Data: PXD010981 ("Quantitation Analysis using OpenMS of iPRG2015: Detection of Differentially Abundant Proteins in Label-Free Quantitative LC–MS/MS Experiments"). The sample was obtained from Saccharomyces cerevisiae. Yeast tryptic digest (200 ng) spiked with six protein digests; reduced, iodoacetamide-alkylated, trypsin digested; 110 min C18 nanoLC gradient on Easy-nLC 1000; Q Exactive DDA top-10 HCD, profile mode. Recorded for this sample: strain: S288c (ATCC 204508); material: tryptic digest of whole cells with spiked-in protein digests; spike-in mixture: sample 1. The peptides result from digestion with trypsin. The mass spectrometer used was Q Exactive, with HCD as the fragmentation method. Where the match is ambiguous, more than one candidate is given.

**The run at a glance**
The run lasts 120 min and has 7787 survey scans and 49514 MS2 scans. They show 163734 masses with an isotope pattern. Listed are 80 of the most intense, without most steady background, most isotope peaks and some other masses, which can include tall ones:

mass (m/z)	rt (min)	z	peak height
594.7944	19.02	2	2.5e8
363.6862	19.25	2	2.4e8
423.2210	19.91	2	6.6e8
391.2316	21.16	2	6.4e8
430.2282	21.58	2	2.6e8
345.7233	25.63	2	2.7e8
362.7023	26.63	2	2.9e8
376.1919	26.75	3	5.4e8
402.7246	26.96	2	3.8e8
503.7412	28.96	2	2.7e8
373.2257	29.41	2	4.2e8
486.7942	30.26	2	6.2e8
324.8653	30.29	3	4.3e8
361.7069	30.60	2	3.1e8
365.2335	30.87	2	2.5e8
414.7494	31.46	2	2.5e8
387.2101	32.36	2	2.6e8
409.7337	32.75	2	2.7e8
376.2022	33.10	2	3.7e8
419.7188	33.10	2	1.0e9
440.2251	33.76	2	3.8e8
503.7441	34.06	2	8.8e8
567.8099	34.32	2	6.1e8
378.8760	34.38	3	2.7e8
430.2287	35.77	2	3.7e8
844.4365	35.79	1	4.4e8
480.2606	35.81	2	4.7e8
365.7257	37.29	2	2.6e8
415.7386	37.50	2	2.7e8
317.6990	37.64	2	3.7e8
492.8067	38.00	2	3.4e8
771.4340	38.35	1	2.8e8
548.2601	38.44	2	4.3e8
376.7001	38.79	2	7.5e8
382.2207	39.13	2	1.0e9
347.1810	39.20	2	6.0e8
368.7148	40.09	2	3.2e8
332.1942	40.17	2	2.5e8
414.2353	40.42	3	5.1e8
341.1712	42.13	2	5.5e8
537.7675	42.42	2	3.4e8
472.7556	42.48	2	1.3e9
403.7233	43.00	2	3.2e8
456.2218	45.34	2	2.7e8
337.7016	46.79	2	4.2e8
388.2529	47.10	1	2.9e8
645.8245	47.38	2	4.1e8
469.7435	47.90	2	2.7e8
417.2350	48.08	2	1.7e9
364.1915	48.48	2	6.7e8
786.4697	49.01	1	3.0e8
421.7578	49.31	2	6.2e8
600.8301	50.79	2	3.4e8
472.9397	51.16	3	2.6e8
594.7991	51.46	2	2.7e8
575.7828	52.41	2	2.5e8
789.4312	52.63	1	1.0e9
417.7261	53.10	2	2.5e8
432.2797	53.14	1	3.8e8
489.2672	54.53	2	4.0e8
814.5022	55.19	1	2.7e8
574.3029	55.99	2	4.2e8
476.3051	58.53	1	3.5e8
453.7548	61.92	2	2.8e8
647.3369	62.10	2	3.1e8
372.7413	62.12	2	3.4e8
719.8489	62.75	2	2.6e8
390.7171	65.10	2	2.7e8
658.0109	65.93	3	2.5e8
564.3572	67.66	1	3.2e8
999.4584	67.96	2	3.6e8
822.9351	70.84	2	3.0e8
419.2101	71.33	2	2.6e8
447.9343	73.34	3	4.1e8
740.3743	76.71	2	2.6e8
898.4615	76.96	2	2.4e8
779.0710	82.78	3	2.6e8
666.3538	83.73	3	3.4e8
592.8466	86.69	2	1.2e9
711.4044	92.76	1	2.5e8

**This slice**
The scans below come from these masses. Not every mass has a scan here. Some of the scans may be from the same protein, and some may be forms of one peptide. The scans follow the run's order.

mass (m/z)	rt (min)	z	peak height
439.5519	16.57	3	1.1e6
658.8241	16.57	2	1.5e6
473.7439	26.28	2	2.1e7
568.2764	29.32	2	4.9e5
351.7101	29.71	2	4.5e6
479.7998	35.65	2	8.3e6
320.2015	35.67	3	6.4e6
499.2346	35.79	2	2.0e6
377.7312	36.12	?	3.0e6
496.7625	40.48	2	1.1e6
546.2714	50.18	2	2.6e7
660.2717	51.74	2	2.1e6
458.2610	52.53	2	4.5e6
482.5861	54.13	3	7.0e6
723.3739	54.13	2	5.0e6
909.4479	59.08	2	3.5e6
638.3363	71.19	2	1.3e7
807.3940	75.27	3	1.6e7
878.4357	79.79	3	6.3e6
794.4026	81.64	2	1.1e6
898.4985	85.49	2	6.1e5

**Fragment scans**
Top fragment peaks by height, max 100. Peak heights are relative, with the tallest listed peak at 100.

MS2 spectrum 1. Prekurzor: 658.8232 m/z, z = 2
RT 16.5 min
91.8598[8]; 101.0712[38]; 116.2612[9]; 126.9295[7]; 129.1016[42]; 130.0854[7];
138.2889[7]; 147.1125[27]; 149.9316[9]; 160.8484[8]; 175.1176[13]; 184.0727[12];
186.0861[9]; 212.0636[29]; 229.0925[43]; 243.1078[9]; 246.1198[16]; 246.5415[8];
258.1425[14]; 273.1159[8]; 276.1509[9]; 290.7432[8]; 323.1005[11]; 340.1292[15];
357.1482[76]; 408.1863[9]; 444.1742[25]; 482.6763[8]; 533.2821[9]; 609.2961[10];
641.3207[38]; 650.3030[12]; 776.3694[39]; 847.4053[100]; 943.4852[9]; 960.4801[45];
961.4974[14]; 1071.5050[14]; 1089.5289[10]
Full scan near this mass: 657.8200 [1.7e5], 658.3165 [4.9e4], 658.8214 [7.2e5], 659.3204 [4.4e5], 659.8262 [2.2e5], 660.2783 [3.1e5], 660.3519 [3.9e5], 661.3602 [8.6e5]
Assigned peaks: 147.11: y1 +K, 276.15: y2 +E, 533.28: y4 +EK, 776.37: y6 +NE, 847.41: y7 +A, 960.48: y8 +I, 229.09: b2 +NN, 357.15: b3 +Q, 129.10: y1-H2O, 130.09: y1-NH3, 258.14: y2-H2O, 1071.51: y9-NH3, 212.06: b2-NH3, 340.13: b3-NH3, 650.30: p-NH3++, 186.09: int(AN), 243.11: int(NQ), 101.07: Q immonium
Call: NNQIANEEKEK (99%)

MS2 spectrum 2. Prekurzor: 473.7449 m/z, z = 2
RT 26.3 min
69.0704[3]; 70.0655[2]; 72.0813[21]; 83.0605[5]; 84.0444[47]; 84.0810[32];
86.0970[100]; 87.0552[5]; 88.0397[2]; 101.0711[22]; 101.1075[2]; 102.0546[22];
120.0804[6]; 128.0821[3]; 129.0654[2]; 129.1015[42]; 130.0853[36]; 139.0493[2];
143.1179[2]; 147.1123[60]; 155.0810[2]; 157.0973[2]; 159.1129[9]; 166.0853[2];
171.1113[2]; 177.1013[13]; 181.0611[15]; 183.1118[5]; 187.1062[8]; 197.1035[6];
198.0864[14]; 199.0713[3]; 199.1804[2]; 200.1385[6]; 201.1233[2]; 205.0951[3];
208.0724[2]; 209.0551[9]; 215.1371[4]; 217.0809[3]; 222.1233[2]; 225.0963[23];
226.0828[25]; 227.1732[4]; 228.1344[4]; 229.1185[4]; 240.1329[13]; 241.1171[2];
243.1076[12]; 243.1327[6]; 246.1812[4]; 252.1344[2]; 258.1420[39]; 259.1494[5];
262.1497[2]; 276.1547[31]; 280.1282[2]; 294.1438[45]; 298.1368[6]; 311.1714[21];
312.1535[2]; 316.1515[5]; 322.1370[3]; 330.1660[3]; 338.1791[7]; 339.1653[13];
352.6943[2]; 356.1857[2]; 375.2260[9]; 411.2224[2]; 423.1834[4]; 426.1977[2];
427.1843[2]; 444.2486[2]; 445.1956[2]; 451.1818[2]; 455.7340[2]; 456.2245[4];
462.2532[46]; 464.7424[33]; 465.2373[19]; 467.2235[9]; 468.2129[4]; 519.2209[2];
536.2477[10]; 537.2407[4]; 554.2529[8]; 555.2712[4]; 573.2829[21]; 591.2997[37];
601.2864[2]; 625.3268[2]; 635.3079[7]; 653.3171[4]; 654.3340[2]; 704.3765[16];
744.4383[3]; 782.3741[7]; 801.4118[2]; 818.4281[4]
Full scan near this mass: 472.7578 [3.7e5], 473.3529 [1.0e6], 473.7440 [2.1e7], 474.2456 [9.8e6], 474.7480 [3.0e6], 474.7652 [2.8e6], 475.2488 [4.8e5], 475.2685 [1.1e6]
Assigned peaks: 147.11: y1 +K, 276.15: y2 +E, 375.23: y3 +V, 462.25: y4 +S, 591.30: y5 +E, 704.38: y6 +I, 352.69: y6++, 818.43: y7 +N, 243.11: b2 +QN, 129.10: y1-H2O, 130.09: y1-NH3, 258.14: y2-H2O, 444.25: y4-H2O, 573.28: y5-H2O, 801.41: y7-NH3, 225.10: b2-H2O, 226.08: b2-NH3, 338.18: b3-H2O, 339.17: b3-NH3, 467.22: b4-H2O, 468.21: b4-NH3, 554.25: b5-H2O, 653.32: b6-H2O, 782.37: b7-H2O, 101.07: a1, 464.74: p-H2O++, 465.24: p-NH3++, 159.11: int(SV-CO), 187.11: int(SV), 199.07: int(ES-H2O), 200.14: int(NI-CO), 201.12: int(VE-CO), 215.14: int(IE-CO), 217.08: int(ES), 228.13: int(NI), 229.12: int(VE), 243.13: int(IE), 298.14: int(ESV-H2O), 312.15: int(IES-H2O), 316.15: int(ESV), 330.17: int(IES), 72.08: V immonium, 84.04: E-H2O immonium, 84.08: K-NH3 immonium, 86.10: L/I immonium, 87.06: N immonium, 101.11: K immonium, 102.05: E immonium
Call: QNIESVEK (99%)

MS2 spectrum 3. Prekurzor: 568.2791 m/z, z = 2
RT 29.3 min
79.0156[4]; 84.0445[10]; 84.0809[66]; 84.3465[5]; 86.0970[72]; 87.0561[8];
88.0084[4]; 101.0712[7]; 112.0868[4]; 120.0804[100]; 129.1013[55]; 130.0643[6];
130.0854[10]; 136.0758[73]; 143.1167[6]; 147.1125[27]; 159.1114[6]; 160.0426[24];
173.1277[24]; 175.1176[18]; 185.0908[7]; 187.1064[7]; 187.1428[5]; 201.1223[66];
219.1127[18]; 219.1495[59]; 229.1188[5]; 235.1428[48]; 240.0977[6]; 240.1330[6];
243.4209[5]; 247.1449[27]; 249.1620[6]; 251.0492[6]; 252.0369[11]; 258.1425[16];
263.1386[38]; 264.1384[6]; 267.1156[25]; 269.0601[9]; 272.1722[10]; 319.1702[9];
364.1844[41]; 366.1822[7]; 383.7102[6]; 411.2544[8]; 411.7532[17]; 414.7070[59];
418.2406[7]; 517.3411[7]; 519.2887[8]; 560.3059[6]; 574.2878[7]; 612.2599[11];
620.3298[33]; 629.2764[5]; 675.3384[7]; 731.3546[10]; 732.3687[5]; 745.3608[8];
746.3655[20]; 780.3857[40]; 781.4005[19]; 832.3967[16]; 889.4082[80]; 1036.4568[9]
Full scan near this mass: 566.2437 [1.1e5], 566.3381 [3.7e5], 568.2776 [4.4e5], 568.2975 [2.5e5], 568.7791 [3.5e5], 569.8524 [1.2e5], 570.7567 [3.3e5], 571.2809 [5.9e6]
Assigned peaks: 175.12: y1 +R, 272.17: y2 +P, 574.29: y5 +NST, 745.36: y7 +GN, 832.40: y8 +S, 889.41: y9 +G, 247.14: b2 +VF, 364.18: y7-H2O++, 219.15: a2, 87.06: N immonium, 112.09: R-NH3 immonium, 120.08: F immonium
Call: VFGSGNNSTPR (80%) / something else (20%)

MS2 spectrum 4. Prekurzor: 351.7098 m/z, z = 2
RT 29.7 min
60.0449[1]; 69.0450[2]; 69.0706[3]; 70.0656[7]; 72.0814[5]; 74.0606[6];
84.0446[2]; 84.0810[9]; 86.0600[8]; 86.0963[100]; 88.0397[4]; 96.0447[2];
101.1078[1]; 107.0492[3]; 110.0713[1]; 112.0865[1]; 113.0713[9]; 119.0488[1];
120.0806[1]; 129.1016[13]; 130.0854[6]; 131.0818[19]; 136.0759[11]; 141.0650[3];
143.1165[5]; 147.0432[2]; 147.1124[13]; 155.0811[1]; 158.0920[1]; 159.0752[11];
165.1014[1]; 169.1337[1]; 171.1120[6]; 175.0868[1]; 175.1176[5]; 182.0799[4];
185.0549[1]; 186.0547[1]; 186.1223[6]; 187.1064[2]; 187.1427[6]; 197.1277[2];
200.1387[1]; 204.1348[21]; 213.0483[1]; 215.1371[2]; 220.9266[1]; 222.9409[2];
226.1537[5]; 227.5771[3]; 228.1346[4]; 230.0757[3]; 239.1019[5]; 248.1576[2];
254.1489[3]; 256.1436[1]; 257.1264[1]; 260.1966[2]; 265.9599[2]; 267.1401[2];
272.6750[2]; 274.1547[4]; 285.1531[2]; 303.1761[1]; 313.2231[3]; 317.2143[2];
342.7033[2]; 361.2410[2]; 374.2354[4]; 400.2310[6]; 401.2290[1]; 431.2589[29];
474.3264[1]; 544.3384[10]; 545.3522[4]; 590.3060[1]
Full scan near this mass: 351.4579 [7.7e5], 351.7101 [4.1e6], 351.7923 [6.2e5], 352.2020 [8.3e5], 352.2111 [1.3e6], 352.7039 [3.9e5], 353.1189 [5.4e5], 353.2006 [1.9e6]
Assigned peaks: 147.11: y1 +K, 204.13: y2 +G, 317.21: y3 +I, 374.24: y4 +G, 431.26: y5 +G, 544.34: y6 +I, 272.68: y6++, 159.08: b2 +GT, 129.10: y1-H2O, 130.09: y1-NH3, 186.12: y2-H2O, 187.11: y2-NH3, 141.07: b2-H2O, 254.15: b3-H2O, 131.08: a2, 342.70: p-H2O++, 143.12: int(IG-CO), 171.11: int(IG), 187.14: int(TI-CO), 197.13: int(TI-H2O), 215.14: int(TI), 228.13: int(IGG), 285.15: int(GGIG), 74.06: T immonium, 84.08: K-NH3 immonium, 86.10: L/I immonium, 101.11: K immonium
Call: GTIGGIGK (99%)

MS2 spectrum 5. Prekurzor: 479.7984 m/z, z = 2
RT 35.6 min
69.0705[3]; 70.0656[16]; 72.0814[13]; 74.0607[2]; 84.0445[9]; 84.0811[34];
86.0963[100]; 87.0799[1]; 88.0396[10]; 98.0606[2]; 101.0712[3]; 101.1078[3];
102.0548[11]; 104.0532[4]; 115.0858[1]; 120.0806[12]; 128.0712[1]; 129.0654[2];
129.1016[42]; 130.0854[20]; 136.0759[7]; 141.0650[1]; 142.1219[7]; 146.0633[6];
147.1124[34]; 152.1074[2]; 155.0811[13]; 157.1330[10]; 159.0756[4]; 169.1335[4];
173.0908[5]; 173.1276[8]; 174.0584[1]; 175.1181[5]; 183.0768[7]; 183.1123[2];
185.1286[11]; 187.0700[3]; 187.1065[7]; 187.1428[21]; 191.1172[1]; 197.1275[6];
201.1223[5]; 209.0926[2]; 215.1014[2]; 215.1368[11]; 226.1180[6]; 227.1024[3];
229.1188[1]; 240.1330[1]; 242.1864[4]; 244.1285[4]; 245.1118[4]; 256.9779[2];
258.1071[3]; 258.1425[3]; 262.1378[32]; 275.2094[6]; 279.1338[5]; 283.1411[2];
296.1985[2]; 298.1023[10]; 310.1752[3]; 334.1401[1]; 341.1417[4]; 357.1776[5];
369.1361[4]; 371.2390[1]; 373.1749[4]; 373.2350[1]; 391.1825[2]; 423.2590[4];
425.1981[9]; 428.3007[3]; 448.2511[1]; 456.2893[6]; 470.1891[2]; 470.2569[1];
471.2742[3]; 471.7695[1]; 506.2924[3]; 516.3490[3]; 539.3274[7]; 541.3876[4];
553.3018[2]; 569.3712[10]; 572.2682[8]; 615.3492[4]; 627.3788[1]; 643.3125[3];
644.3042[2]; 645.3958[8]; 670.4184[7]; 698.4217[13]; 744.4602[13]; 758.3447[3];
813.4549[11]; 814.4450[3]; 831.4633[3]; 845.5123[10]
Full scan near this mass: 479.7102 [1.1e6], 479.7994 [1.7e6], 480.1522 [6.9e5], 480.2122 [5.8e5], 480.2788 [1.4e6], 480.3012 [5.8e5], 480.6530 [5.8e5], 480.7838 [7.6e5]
Assigned peaks: 147.11: y1 +K, 275.21: y2 +K, 516.35: y4 +QL, 645.40: y5 +E, 744.46: y6 +V, 845.51: y7 +T, 423.26: y7++, 215.14: b2 +IT, 129.10: y1-H2O, 130.09: y1-NH3, 627.38: y5-H2O, 197.13: b2-H2O, 296.20: b3-H2O, 553.30: b5-H2O, 187.14: a2, 357.18: int(VEQ), 72.08: V immonium, 74.06: T immonium, 84.04: E-H2O immonium, 84.08: K-NH3 immonium, 86.10: L/I immonium, 101.07: Q immonium, 101.11: K immonium, 102.05: E immonium
Call: ITVEQLKK (99%)

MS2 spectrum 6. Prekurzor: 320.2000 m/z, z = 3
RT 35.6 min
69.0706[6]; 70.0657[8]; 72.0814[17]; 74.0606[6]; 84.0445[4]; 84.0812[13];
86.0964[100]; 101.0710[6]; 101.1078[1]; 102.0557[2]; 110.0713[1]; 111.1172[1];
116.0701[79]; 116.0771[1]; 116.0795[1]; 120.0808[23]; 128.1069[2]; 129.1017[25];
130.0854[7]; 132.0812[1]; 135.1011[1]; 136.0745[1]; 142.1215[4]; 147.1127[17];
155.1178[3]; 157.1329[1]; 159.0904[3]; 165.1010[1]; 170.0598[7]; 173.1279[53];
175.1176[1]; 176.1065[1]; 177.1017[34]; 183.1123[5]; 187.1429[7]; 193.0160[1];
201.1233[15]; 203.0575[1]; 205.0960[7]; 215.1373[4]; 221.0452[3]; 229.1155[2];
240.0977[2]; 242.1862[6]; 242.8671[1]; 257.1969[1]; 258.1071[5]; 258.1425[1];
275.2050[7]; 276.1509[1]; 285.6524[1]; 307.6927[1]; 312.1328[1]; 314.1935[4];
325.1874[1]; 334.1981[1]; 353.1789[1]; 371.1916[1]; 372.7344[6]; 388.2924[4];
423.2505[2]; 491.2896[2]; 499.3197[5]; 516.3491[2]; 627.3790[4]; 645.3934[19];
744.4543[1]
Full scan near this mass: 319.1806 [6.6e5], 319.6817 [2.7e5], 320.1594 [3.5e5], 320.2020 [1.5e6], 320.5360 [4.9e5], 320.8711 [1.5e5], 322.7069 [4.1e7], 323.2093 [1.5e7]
Same neutral mass as scan 5, in a different charge state and at about the same time. The peaks in common include scan 5's b2, y1, y2, y4, y5, y6 and y7++.
Assigned peaks: 147.11: y1 +K, 74.06: y1++, 275.21: y2 +K, 388.29: y3 +L, 516.35: y4 +Q, 645.39: y5 +E, 744.45: y6 +V, 372.73: y6++, 423.25: y7++ +T, 215.14: b2 +IT, 129.10: y1-H2O, 130.09: y1-NH3, 257.20: y2-H2O, 499.32: y4-NH3, 627.38: y5-H2O, 187.14: a2, 314.19: p-H2O+++, 353.18: int(EQL-H2O), 371.19: int(EQL), 72.08: V immonium, 84.04: E-H2O immonium, 84.08: K-NH3 immonium, 86.10: L/I immonium, 101.07: Q immonium, 101.11: K immonium, 102.06: E immonium
Call: ITVEQLKK (90%)

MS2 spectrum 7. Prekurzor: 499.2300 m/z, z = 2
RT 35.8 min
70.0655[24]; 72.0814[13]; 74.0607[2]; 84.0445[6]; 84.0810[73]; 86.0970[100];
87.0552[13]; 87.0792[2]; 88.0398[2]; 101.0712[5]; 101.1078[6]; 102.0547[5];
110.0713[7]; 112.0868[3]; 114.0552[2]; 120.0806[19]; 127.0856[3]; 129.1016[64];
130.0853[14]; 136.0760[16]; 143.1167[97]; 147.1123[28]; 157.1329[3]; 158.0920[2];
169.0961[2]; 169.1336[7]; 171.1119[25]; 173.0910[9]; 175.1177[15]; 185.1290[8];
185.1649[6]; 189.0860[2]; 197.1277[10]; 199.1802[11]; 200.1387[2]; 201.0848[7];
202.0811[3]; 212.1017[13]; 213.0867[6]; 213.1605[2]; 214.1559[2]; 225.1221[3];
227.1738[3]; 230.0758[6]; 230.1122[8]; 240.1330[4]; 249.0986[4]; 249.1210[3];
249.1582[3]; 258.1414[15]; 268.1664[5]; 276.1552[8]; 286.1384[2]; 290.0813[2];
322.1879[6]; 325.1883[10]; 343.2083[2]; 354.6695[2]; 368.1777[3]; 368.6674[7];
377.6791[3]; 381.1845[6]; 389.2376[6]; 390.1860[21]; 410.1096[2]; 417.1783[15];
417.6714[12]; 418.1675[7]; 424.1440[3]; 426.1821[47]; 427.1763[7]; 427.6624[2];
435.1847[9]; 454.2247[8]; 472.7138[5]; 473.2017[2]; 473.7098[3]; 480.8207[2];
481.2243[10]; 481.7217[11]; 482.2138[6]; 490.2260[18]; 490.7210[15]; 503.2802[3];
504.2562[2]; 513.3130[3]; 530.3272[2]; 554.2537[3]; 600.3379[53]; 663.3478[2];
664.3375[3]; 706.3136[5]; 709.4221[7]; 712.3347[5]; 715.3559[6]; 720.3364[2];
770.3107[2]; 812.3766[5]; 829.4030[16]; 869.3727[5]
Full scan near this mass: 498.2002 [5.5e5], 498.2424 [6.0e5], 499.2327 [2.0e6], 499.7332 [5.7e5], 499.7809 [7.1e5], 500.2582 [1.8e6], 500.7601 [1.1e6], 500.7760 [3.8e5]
Assigned peaks: 147.11: y1 +K, 276.16: y2 +E, 389.24: y3 +L, 503.28: y4 +N, 869.37: y7 +E[Cation:Fe]IA, 435.18: y7++, 424.14: b3 +KE[Cation:Fe]I, 426.18: b7++, 129.10: y1-H2O, 130.09: y1-NH3, 258.14: y2-H2O, 417.18: b7-H2O++, 417.67: b7-NH3++, 101.11: a1, 490.23: p-H2O++, 490.72: p-NH3++, 84.04: E-H2O immonium, 84.08: K-NH3 immonium, 86.10: L/I immonium, 87.06: N immonium, 102.05: E immonium
Call: KEIANLEK plus an iron(III) ion in place of three protons (+52.911 Da), site not determined (90%)

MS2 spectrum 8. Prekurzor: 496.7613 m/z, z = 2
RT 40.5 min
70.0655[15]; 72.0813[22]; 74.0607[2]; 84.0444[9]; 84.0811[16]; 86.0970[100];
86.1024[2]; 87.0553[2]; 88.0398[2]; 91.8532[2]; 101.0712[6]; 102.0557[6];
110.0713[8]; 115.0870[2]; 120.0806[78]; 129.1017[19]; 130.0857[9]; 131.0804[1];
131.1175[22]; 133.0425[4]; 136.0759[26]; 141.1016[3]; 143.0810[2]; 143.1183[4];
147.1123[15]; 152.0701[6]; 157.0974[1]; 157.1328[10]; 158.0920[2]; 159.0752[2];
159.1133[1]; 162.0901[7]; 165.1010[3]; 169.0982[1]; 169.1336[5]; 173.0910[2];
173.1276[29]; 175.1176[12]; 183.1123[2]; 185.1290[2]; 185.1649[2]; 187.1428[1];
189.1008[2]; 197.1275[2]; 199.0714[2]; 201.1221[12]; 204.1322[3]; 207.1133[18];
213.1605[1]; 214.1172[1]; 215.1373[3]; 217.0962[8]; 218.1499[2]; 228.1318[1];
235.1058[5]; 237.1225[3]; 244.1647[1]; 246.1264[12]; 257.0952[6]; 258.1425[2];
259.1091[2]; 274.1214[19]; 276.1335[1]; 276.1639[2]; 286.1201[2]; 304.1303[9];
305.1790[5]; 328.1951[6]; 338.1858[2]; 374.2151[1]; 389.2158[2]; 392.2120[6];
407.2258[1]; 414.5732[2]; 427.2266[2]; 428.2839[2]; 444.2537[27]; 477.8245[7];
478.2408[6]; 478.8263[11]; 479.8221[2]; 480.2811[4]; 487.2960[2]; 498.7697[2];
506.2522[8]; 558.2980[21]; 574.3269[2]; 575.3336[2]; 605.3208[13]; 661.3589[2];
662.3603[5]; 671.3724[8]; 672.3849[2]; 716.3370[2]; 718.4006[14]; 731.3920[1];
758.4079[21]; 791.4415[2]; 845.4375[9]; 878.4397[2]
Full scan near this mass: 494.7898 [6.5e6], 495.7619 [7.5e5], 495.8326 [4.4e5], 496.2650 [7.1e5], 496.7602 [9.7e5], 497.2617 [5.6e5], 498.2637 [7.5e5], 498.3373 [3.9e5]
Assigned peaks: 175.12: y1 +R, 276.16: y2 +T, 444.25: y4 +PA, 558.30: y5 +N, 671.37: y6 +I, 758.41: y7 +S, 845.44: y8 +S, 235.11: b2 +FS, 158.09: y1-NH3, 427.23: y4-NH3, 214.12: y4-NH3++, 217.10: b2-H2O, 304.13: b3-H2O, 207.11: a2, 173.09: int(AT), 173.13: int(SI-CO), 183.11: int(SI-H2O), 201.12: int(SI), 228.13: int(IN), 70.07: P immonium, 74.06: T immonium, 86.10: L/I immonium, 87.06: N immonium, 120.08: F immonium
Call: FSSINPATR (99%)

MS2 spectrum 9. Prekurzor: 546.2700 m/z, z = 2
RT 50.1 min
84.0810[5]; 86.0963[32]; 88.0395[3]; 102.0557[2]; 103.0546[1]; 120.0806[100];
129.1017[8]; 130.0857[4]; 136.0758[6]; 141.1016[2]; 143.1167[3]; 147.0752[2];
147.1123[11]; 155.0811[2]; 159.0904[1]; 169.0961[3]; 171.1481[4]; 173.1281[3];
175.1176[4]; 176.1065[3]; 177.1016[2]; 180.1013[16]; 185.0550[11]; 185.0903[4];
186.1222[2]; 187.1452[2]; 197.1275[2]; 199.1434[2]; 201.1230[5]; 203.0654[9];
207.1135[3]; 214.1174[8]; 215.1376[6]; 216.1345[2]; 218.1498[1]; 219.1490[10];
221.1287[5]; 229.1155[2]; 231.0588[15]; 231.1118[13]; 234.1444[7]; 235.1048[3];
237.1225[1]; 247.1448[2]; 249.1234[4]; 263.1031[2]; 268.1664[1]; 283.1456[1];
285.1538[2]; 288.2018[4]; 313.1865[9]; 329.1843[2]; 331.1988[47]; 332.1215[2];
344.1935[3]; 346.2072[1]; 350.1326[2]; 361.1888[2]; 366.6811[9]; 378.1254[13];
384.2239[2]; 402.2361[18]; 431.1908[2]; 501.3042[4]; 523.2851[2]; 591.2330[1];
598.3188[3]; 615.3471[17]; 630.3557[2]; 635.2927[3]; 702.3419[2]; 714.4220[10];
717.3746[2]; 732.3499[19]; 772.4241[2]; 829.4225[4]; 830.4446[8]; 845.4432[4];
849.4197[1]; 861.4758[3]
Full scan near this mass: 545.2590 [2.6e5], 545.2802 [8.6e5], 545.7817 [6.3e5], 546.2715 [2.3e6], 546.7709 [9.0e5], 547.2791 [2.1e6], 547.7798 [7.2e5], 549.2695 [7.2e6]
Assigned peaks: 147.11: y1 +K, 234.14: y2 +S, 331.20: y3 +P, 402.24: y4 +A, 501.30: y5 +V, 615.35: y6 +N, 714.42: y7 +V, 861.48: y8 +F, 231.06: b2 +DD, 378.13: b3 +F, 591.23: b5 +VN, 129.10: y1-H2O, 130.09: y1-NH3, 216.13: y2-H2O, 313.19: y3-H2O, 384.22: y4-H2O, 598.32: y6-NH3, 88.04: a1, 203.07: a2, 350.13: a3, 141.10: int(AP-CO), 169.10: int(AP), 185.09: int(PS), 186.12: int(VN-CO), 214.12: int(VN), 219.15: int(FV-CO), 247.14: int(FV), 263.10: int(DF), 268.17: int(VAP), 285.15: int(NVA), 361.19: int(FVN), 84.08: K-NH3 immonium, 120.08: F immonium
Call: DDFVNVAPSK (99%)

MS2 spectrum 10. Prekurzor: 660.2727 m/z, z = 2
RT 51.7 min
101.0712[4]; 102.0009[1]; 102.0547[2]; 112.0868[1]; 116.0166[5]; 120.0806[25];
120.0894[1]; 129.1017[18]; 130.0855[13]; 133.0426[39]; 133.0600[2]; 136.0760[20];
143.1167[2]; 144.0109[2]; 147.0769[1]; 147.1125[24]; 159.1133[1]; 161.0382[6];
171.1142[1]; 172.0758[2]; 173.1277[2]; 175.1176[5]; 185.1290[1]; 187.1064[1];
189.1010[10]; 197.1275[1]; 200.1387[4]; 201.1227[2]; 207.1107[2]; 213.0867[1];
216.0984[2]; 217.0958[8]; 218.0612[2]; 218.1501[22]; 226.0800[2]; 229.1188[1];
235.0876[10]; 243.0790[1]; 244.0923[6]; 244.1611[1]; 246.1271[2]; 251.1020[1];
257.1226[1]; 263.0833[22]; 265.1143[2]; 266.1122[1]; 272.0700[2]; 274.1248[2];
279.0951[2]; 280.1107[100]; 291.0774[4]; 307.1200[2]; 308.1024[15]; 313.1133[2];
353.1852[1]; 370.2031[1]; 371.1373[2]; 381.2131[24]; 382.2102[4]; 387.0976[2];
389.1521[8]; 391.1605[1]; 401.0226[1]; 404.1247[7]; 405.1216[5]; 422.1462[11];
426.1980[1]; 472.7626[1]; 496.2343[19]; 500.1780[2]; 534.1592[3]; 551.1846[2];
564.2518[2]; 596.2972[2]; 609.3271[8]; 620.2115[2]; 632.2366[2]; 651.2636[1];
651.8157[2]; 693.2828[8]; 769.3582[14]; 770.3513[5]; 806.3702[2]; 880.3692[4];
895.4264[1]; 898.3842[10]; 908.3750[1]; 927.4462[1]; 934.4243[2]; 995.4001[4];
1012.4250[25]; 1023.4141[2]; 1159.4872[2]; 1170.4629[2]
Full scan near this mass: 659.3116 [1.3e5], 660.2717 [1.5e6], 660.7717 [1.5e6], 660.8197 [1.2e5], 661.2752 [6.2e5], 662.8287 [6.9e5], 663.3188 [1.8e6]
Assigned peaks: 147.11: y1 +K, 218.15: y2 +A, 381.21: y3 +Y, 496.23: y4 +D, 609.33: y5 +I, 769.36: y6 +C[Carbamidomethyl], 898.38: y7 +E, 1012.43: y8 +N, 1159.49: y9 +F, 308.10: b2 +C[Carbamidomethyl]F, 422.15: b3 +N, 551.18: b4 +E, 129.10: y1-H2O, 130.09: y1-NH3, 200.14: y2-H2O, 201.12: y2-NH3, 880.37: y7-H2O, 995.40: y8-NH3, 405.12: b3-NH3, 534.16: b4-NH3, 133.04: a1, 280.11: a2, 651.26: p-H2O++, 226.08: int(NE-H2O), 244.09: int(NE), 251.10: int(DY-CO), 279.10: int(DY), 391.16: int(FNE), 102.05: E immonium, 120.08: F immonium, 136.08: Y immonium
Call: C[Carbamidomethyl]FNEC[Carbamidomethyl]IDYAK (99%)

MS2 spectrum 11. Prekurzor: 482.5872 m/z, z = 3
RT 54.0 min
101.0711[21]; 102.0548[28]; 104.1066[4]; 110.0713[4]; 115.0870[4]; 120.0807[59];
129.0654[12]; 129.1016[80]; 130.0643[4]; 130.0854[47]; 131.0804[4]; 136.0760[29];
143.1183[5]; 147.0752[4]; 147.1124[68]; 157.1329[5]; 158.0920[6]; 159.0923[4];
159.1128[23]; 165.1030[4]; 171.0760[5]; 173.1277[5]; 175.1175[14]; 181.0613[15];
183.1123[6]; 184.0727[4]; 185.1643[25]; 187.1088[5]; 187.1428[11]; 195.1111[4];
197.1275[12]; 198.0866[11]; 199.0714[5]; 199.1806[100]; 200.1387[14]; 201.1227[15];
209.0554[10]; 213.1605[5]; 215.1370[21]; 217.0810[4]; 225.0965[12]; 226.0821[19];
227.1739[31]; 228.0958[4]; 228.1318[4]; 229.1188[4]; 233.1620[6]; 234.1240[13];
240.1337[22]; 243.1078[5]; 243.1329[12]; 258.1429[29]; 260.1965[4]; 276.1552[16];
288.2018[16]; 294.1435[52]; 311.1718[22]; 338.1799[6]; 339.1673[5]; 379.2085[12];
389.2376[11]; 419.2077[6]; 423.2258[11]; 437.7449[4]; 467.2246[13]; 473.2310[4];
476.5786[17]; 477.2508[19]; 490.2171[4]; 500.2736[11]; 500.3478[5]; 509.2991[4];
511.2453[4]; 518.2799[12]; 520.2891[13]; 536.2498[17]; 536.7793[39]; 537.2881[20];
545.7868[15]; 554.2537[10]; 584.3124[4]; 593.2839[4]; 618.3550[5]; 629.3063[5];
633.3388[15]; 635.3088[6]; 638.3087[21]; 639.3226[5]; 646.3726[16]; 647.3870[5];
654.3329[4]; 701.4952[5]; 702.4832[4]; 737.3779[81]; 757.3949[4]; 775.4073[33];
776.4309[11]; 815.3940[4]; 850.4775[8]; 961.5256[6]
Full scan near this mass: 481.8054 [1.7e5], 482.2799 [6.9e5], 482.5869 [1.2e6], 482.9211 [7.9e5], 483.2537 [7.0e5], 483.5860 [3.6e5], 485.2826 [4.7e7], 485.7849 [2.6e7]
Relative to scan 2, this peptide measures about 499.26 Da heavier. Recurring here: scan 2's b2, y1 and y2. Moved by the same mass: that scan's y4 to 961.53 (y8 here).
Assigned peaks: 147.11: y1 +K, 276.16: y2 +E, 389.24: y3 +I, 518.28: y4 +E, 646.37: y5 +K, 775.41: y6 +E, 437.74: y7++ +V, 961.53: y8 +S, 545.79: y9++ +E, 243.11: b2 +QN, 129.10: y1-H2O, 130.09: y1-NH3, 258.14: y2-H2O, 500.27: y4-H2O, 757.39: y6-H2O, 379.21: y6-H2O++, 536.78: y9-H2O++, 225.10: b2-H2O, 226.08: b2-NH3, 338.18: b3-H2O, 339.17: b3-NH3, 467.22: b4-H2O, 554.25: b5-H2O, 101.07: a1, 476.58: p-H2O+++, 102.05: E immonium
Call: QNIESVEKEIEK (99%)

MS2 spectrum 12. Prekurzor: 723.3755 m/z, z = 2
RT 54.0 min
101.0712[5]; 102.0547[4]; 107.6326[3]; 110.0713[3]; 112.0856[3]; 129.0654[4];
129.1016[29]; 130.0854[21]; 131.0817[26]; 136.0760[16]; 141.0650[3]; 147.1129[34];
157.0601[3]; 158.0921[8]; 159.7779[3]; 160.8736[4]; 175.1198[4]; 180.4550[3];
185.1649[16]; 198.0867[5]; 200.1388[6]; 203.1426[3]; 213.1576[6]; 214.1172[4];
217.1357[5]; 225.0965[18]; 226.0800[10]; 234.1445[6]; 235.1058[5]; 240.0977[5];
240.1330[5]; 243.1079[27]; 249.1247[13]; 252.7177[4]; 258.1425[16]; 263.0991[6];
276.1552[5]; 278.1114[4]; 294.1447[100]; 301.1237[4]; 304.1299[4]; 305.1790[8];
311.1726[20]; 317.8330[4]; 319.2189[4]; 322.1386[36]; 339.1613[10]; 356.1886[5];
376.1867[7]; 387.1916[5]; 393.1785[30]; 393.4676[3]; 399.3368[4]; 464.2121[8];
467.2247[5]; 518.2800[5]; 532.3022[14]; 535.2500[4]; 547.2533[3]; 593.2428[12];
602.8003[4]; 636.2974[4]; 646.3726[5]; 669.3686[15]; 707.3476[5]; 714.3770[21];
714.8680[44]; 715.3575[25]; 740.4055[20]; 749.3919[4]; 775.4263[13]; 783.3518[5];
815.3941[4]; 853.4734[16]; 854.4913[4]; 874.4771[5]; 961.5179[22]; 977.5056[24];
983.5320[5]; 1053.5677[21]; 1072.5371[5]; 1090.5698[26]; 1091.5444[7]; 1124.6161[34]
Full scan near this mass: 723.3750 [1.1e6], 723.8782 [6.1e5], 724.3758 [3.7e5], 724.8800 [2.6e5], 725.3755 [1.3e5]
The same neutral mass as scan 11, in a different charge state and at about the same time. Shared peaks include that scan's b2, y1, y2, y4, y5 and y8.
Assigned peaks: 147.11: y1 +K, 276.16: y2 +E, 518.28: y4 +EI, 646.37: y5 +K, 775.43: y6 +E, 874.48: y7 +V, 961.52: y8 +S, 1090.57: y9 +E, 243.11: b2 +QN, 356.19: b3 +I, 129.10: y1-H2O, 130.09: y1-NH3, 258.14: y2-H2O, 1072.54: y9-H2O, 225.10: b2-H2O, 226.08: b2-NH3, 339.16: b3-NH3, 467.22: b4-H2O, 783.35: b7-NH3, 101.07: a1, 714.38: p-H2O++, 714.87: p-NH3++, 102.05: E immonium
Call: QNIESVEKEIEK (99%)

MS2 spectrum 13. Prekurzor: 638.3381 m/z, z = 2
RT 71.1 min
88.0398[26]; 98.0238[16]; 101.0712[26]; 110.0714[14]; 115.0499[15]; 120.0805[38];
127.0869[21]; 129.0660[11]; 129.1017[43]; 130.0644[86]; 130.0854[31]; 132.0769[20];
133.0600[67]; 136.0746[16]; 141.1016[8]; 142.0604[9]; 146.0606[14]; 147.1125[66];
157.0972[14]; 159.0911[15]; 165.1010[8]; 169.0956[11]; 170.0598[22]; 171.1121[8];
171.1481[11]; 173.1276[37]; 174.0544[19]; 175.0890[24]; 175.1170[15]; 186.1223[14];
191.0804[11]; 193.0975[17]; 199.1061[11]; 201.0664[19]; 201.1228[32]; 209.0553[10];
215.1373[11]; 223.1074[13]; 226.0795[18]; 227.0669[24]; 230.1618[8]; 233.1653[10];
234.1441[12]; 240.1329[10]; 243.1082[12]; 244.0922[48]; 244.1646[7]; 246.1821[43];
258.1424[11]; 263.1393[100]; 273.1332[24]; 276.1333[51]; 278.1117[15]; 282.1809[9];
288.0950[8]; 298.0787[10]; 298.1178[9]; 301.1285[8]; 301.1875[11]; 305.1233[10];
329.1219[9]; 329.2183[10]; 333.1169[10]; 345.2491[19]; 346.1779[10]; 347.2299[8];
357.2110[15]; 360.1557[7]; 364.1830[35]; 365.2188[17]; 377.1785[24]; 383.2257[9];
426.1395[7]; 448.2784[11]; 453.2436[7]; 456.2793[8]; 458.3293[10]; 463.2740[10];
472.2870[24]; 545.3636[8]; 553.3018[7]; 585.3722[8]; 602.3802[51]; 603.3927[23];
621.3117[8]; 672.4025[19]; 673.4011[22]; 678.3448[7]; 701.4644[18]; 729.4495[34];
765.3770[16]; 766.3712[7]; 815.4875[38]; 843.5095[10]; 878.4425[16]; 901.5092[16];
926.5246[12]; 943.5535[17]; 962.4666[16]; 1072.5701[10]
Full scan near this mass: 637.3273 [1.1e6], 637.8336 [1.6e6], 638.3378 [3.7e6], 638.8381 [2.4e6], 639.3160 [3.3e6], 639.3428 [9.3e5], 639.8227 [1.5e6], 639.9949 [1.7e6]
Assigned peaks: 147.11: y1 +K, 962.47: y9, 201.12: b2 +SL, 129.10: y1-H2O, 130.09: y1-NH3, 173.13: a2, 88.04: D immonium
Call: SLINDSLTLGDK (85%) / something else (15%)

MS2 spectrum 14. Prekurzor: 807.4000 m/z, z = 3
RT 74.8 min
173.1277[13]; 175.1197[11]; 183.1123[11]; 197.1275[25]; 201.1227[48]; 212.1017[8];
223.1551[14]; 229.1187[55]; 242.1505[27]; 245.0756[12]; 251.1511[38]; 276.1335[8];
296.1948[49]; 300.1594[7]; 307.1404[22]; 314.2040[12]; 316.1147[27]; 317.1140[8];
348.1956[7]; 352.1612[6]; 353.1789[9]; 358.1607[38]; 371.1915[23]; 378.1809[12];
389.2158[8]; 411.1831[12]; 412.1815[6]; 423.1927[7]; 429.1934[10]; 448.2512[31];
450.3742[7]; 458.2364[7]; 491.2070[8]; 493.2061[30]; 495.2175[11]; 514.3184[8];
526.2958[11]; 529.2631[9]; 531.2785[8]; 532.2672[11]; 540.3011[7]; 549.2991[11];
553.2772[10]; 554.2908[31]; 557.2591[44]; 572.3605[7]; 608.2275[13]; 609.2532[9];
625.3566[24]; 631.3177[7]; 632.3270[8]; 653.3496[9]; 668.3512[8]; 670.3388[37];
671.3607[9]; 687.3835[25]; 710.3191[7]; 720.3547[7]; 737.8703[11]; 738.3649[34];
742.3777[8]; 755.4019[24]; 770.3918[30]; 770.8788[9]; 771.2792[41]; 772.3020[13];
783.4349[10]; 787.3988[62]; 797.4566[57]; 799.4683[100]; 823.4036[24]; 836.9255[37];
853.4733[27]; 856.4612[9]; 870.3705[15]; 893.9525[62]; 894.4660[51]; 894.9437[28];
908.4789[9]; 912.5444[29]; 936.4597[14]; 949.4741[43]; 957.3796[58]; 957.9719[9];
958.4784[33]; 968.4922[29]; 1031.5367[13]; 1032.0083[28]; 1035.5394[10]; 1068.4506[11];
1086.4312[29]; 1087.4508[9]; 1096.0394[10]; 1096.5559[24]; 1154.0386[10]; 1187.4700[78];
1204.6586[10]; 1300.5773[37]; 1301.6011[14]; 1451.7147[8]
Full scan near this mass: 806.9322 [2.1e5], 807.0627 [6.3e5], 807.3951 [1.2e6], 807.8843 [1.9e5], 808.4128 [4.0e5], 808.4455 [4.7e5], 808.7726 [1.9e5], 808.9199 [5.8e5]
Assigned peaks: 175.12: y1 +R, 572.36: y4 +RLQ, 687.38: y5 +D, 737.87: y12++, 787.40: y13++ +V, 836.93: y14++ +V, 893.95: y15++ +N, 957.97: y16++ +Q, 1031.54: y17++ +F, 1096.04: y18++ +E, 229.12: b2 +LD, 358.16: b3 +E, 949.47: y16-NH3++, 201.12: a2, 958.48: y16++ isotope
Call: LDEFQNVVNTQSLEDDRLQR picked at isotope +1 (60%) / LDEFQ[Deamidated]NVVNTQSLEDDRLQR (35%)
The 1 Da shift has two readings: isotope or deamidation.

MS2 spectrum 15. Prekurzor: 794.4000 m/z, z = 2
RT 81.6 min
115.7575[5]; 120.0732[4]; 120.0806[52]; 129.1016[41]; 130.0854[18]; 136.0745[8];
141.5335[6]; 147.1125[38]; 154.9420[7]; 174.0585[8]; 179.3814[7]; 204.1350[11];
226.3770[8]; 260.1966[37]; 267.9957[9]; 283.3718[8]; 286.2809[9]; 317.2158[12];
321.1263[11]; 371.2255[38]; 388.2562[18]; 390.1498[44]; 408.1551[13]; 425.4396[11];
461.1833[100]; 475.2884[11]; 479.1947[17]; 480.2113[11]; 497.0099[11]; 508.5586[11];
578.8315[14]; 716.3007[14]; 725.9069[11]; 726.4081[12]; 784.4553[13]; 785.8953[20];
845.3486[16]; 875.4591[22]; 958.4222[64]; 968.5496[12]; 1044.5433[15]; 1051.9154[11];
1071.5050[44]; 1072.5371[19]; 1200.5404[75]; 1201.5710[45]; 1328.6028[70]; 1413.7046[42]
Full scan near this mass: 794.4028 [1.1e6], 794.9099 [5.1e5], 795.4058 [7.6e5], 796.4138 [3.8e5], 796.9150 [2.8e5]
Assigned peaks: 147.11: y1 +K, 260.20: y2 +L, 388.26: y3 +Q, 578.83: y9++, 174.06: b1 +[Acetyl]-M, 716.30: b5, 845.35: b6 +E, 958.42: b7 +I, 1071.51: b8 +L, 1200.54: b9 +E, 1328.60: b10 +Q, 129.10: y1-H2O, 130.09: y1-NH3, 371.23: y3-NH3, 785.90: p-NH3++
Call: [Acetyl]-MEEQREILEQLK (90%)

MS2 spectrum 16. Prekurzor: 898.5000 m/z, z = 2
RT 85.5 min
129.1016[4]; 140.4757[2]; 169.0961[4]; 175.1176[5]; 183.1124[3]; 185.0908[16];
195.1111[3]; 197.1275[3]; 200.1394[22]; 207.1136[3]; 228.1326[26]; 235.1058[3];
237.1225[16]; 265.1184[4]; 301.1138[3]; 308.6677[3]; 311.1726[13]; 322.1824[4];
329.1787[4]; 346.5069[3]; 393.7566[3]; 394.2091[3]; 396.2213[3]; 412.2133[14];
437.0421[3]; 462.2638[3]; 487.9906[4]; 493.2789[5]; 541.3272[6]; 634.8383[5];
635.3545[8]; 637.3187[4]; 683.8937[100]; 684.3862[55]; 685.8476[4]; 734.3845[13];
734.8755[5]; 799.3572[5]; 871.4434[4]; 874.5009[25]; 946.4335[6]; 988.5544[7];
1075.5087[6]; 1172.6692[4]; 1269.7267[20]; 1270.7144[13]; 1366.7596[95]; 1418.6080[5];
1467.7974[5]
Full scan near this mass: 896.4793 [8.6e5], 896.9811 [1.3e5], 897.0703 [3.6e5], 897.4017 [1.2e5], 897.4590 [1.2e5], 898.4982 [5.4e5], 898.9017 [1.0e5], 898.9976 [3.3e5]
Assigned peaks: 175.12: y1 +R, 462.26: y4 +SIS, 874.50: y8, 988.55: y9 +N, 1172.67: y11 +AL, 1269.73: y12 +P, 635.35: y12++, 1366.76: y13 +P, 683.89: y13++, 1467.80: y14 +T, 228.13: b2 +NL, 329.18: b3 +T, 311.17: b3-H2O, 412.21: b4-H2O, 200.14: a2, 169.10: int(PA), 195.11: int(PP), 396.22: int(PALN)
Call: NLTTPPALNPLTTSISR (99%)

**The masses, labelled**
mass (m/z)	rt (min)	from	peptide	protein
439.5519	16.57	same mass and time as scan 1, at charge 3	NNQIANEEKEK	APE1
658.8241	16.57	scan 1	NNQIANEEKEK	APE1
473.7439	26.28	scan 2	QNIESVEK	BFR1
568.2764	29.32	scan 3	VFGSGNNSTPR (uncertain)	GCN2, if the peptide is right
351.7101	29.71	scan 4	GTIGGIGK	APE1
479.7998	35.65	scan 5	ITVEQLKK	BFR1
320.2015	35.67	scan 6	ITVEQLKK	BFR1
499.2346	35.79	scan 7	KEIANLEK with an iron(III) ion in place of three protons (+52.911 Da) (unlocalised)	GCN2
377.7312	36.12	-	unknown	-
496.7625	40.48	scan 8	FSSINPATR	GCN2
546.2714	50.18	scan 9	DDFVNVAPSK	BFR1
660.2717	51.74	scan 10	C[Carbamidomethyl]FNEC[Carbamidomethyl]IDYAK	GDH1
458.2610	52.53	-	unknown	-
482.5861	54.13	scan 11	QNIESVEKEIEK	BFR1
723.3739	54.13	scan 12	QNIESVEKEIEK	BFR1
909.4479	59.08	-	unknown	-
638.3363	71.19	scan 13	SLINDSLTLGDK	GCN2
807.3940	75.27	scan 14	LDEFQNVVNTQSLEDDRLQR picked at isotope +1 (uncertain)	GCN2
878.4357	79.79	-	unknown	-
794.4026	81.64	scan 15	[Acetyl]-MEEQREILEQLK	APE1
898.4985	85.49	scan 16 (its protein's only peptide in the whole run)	NLTTPPALNPLTTSISR	YBR197C (rests on one peptide)

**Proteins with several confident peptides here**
- Scans 1, 4 and 15: 3 peptides of Vacuolar aminopeptidase 1 (APE1, P14904). These scans cover residues 1-12, 25-35 and 287-294 of its 514 residues.
- Scans 2, 5, 6, 9, 11 and 12: 4 peptides of Nuclear segregation protein BFR1 (BFR1, P38934). These scans cover residues 340-349, 404-411 and 426-437 of its 470 residues.
- Scans 7, 8, 13 and 14: 4 peptides of eIF-2-alpha kinase GCN2 (GCN2, P15442). These scans cover residues 125-144, 301-308, 584-592 and 1496-1507 of its 1659 residues. Scan 3 may belong here too.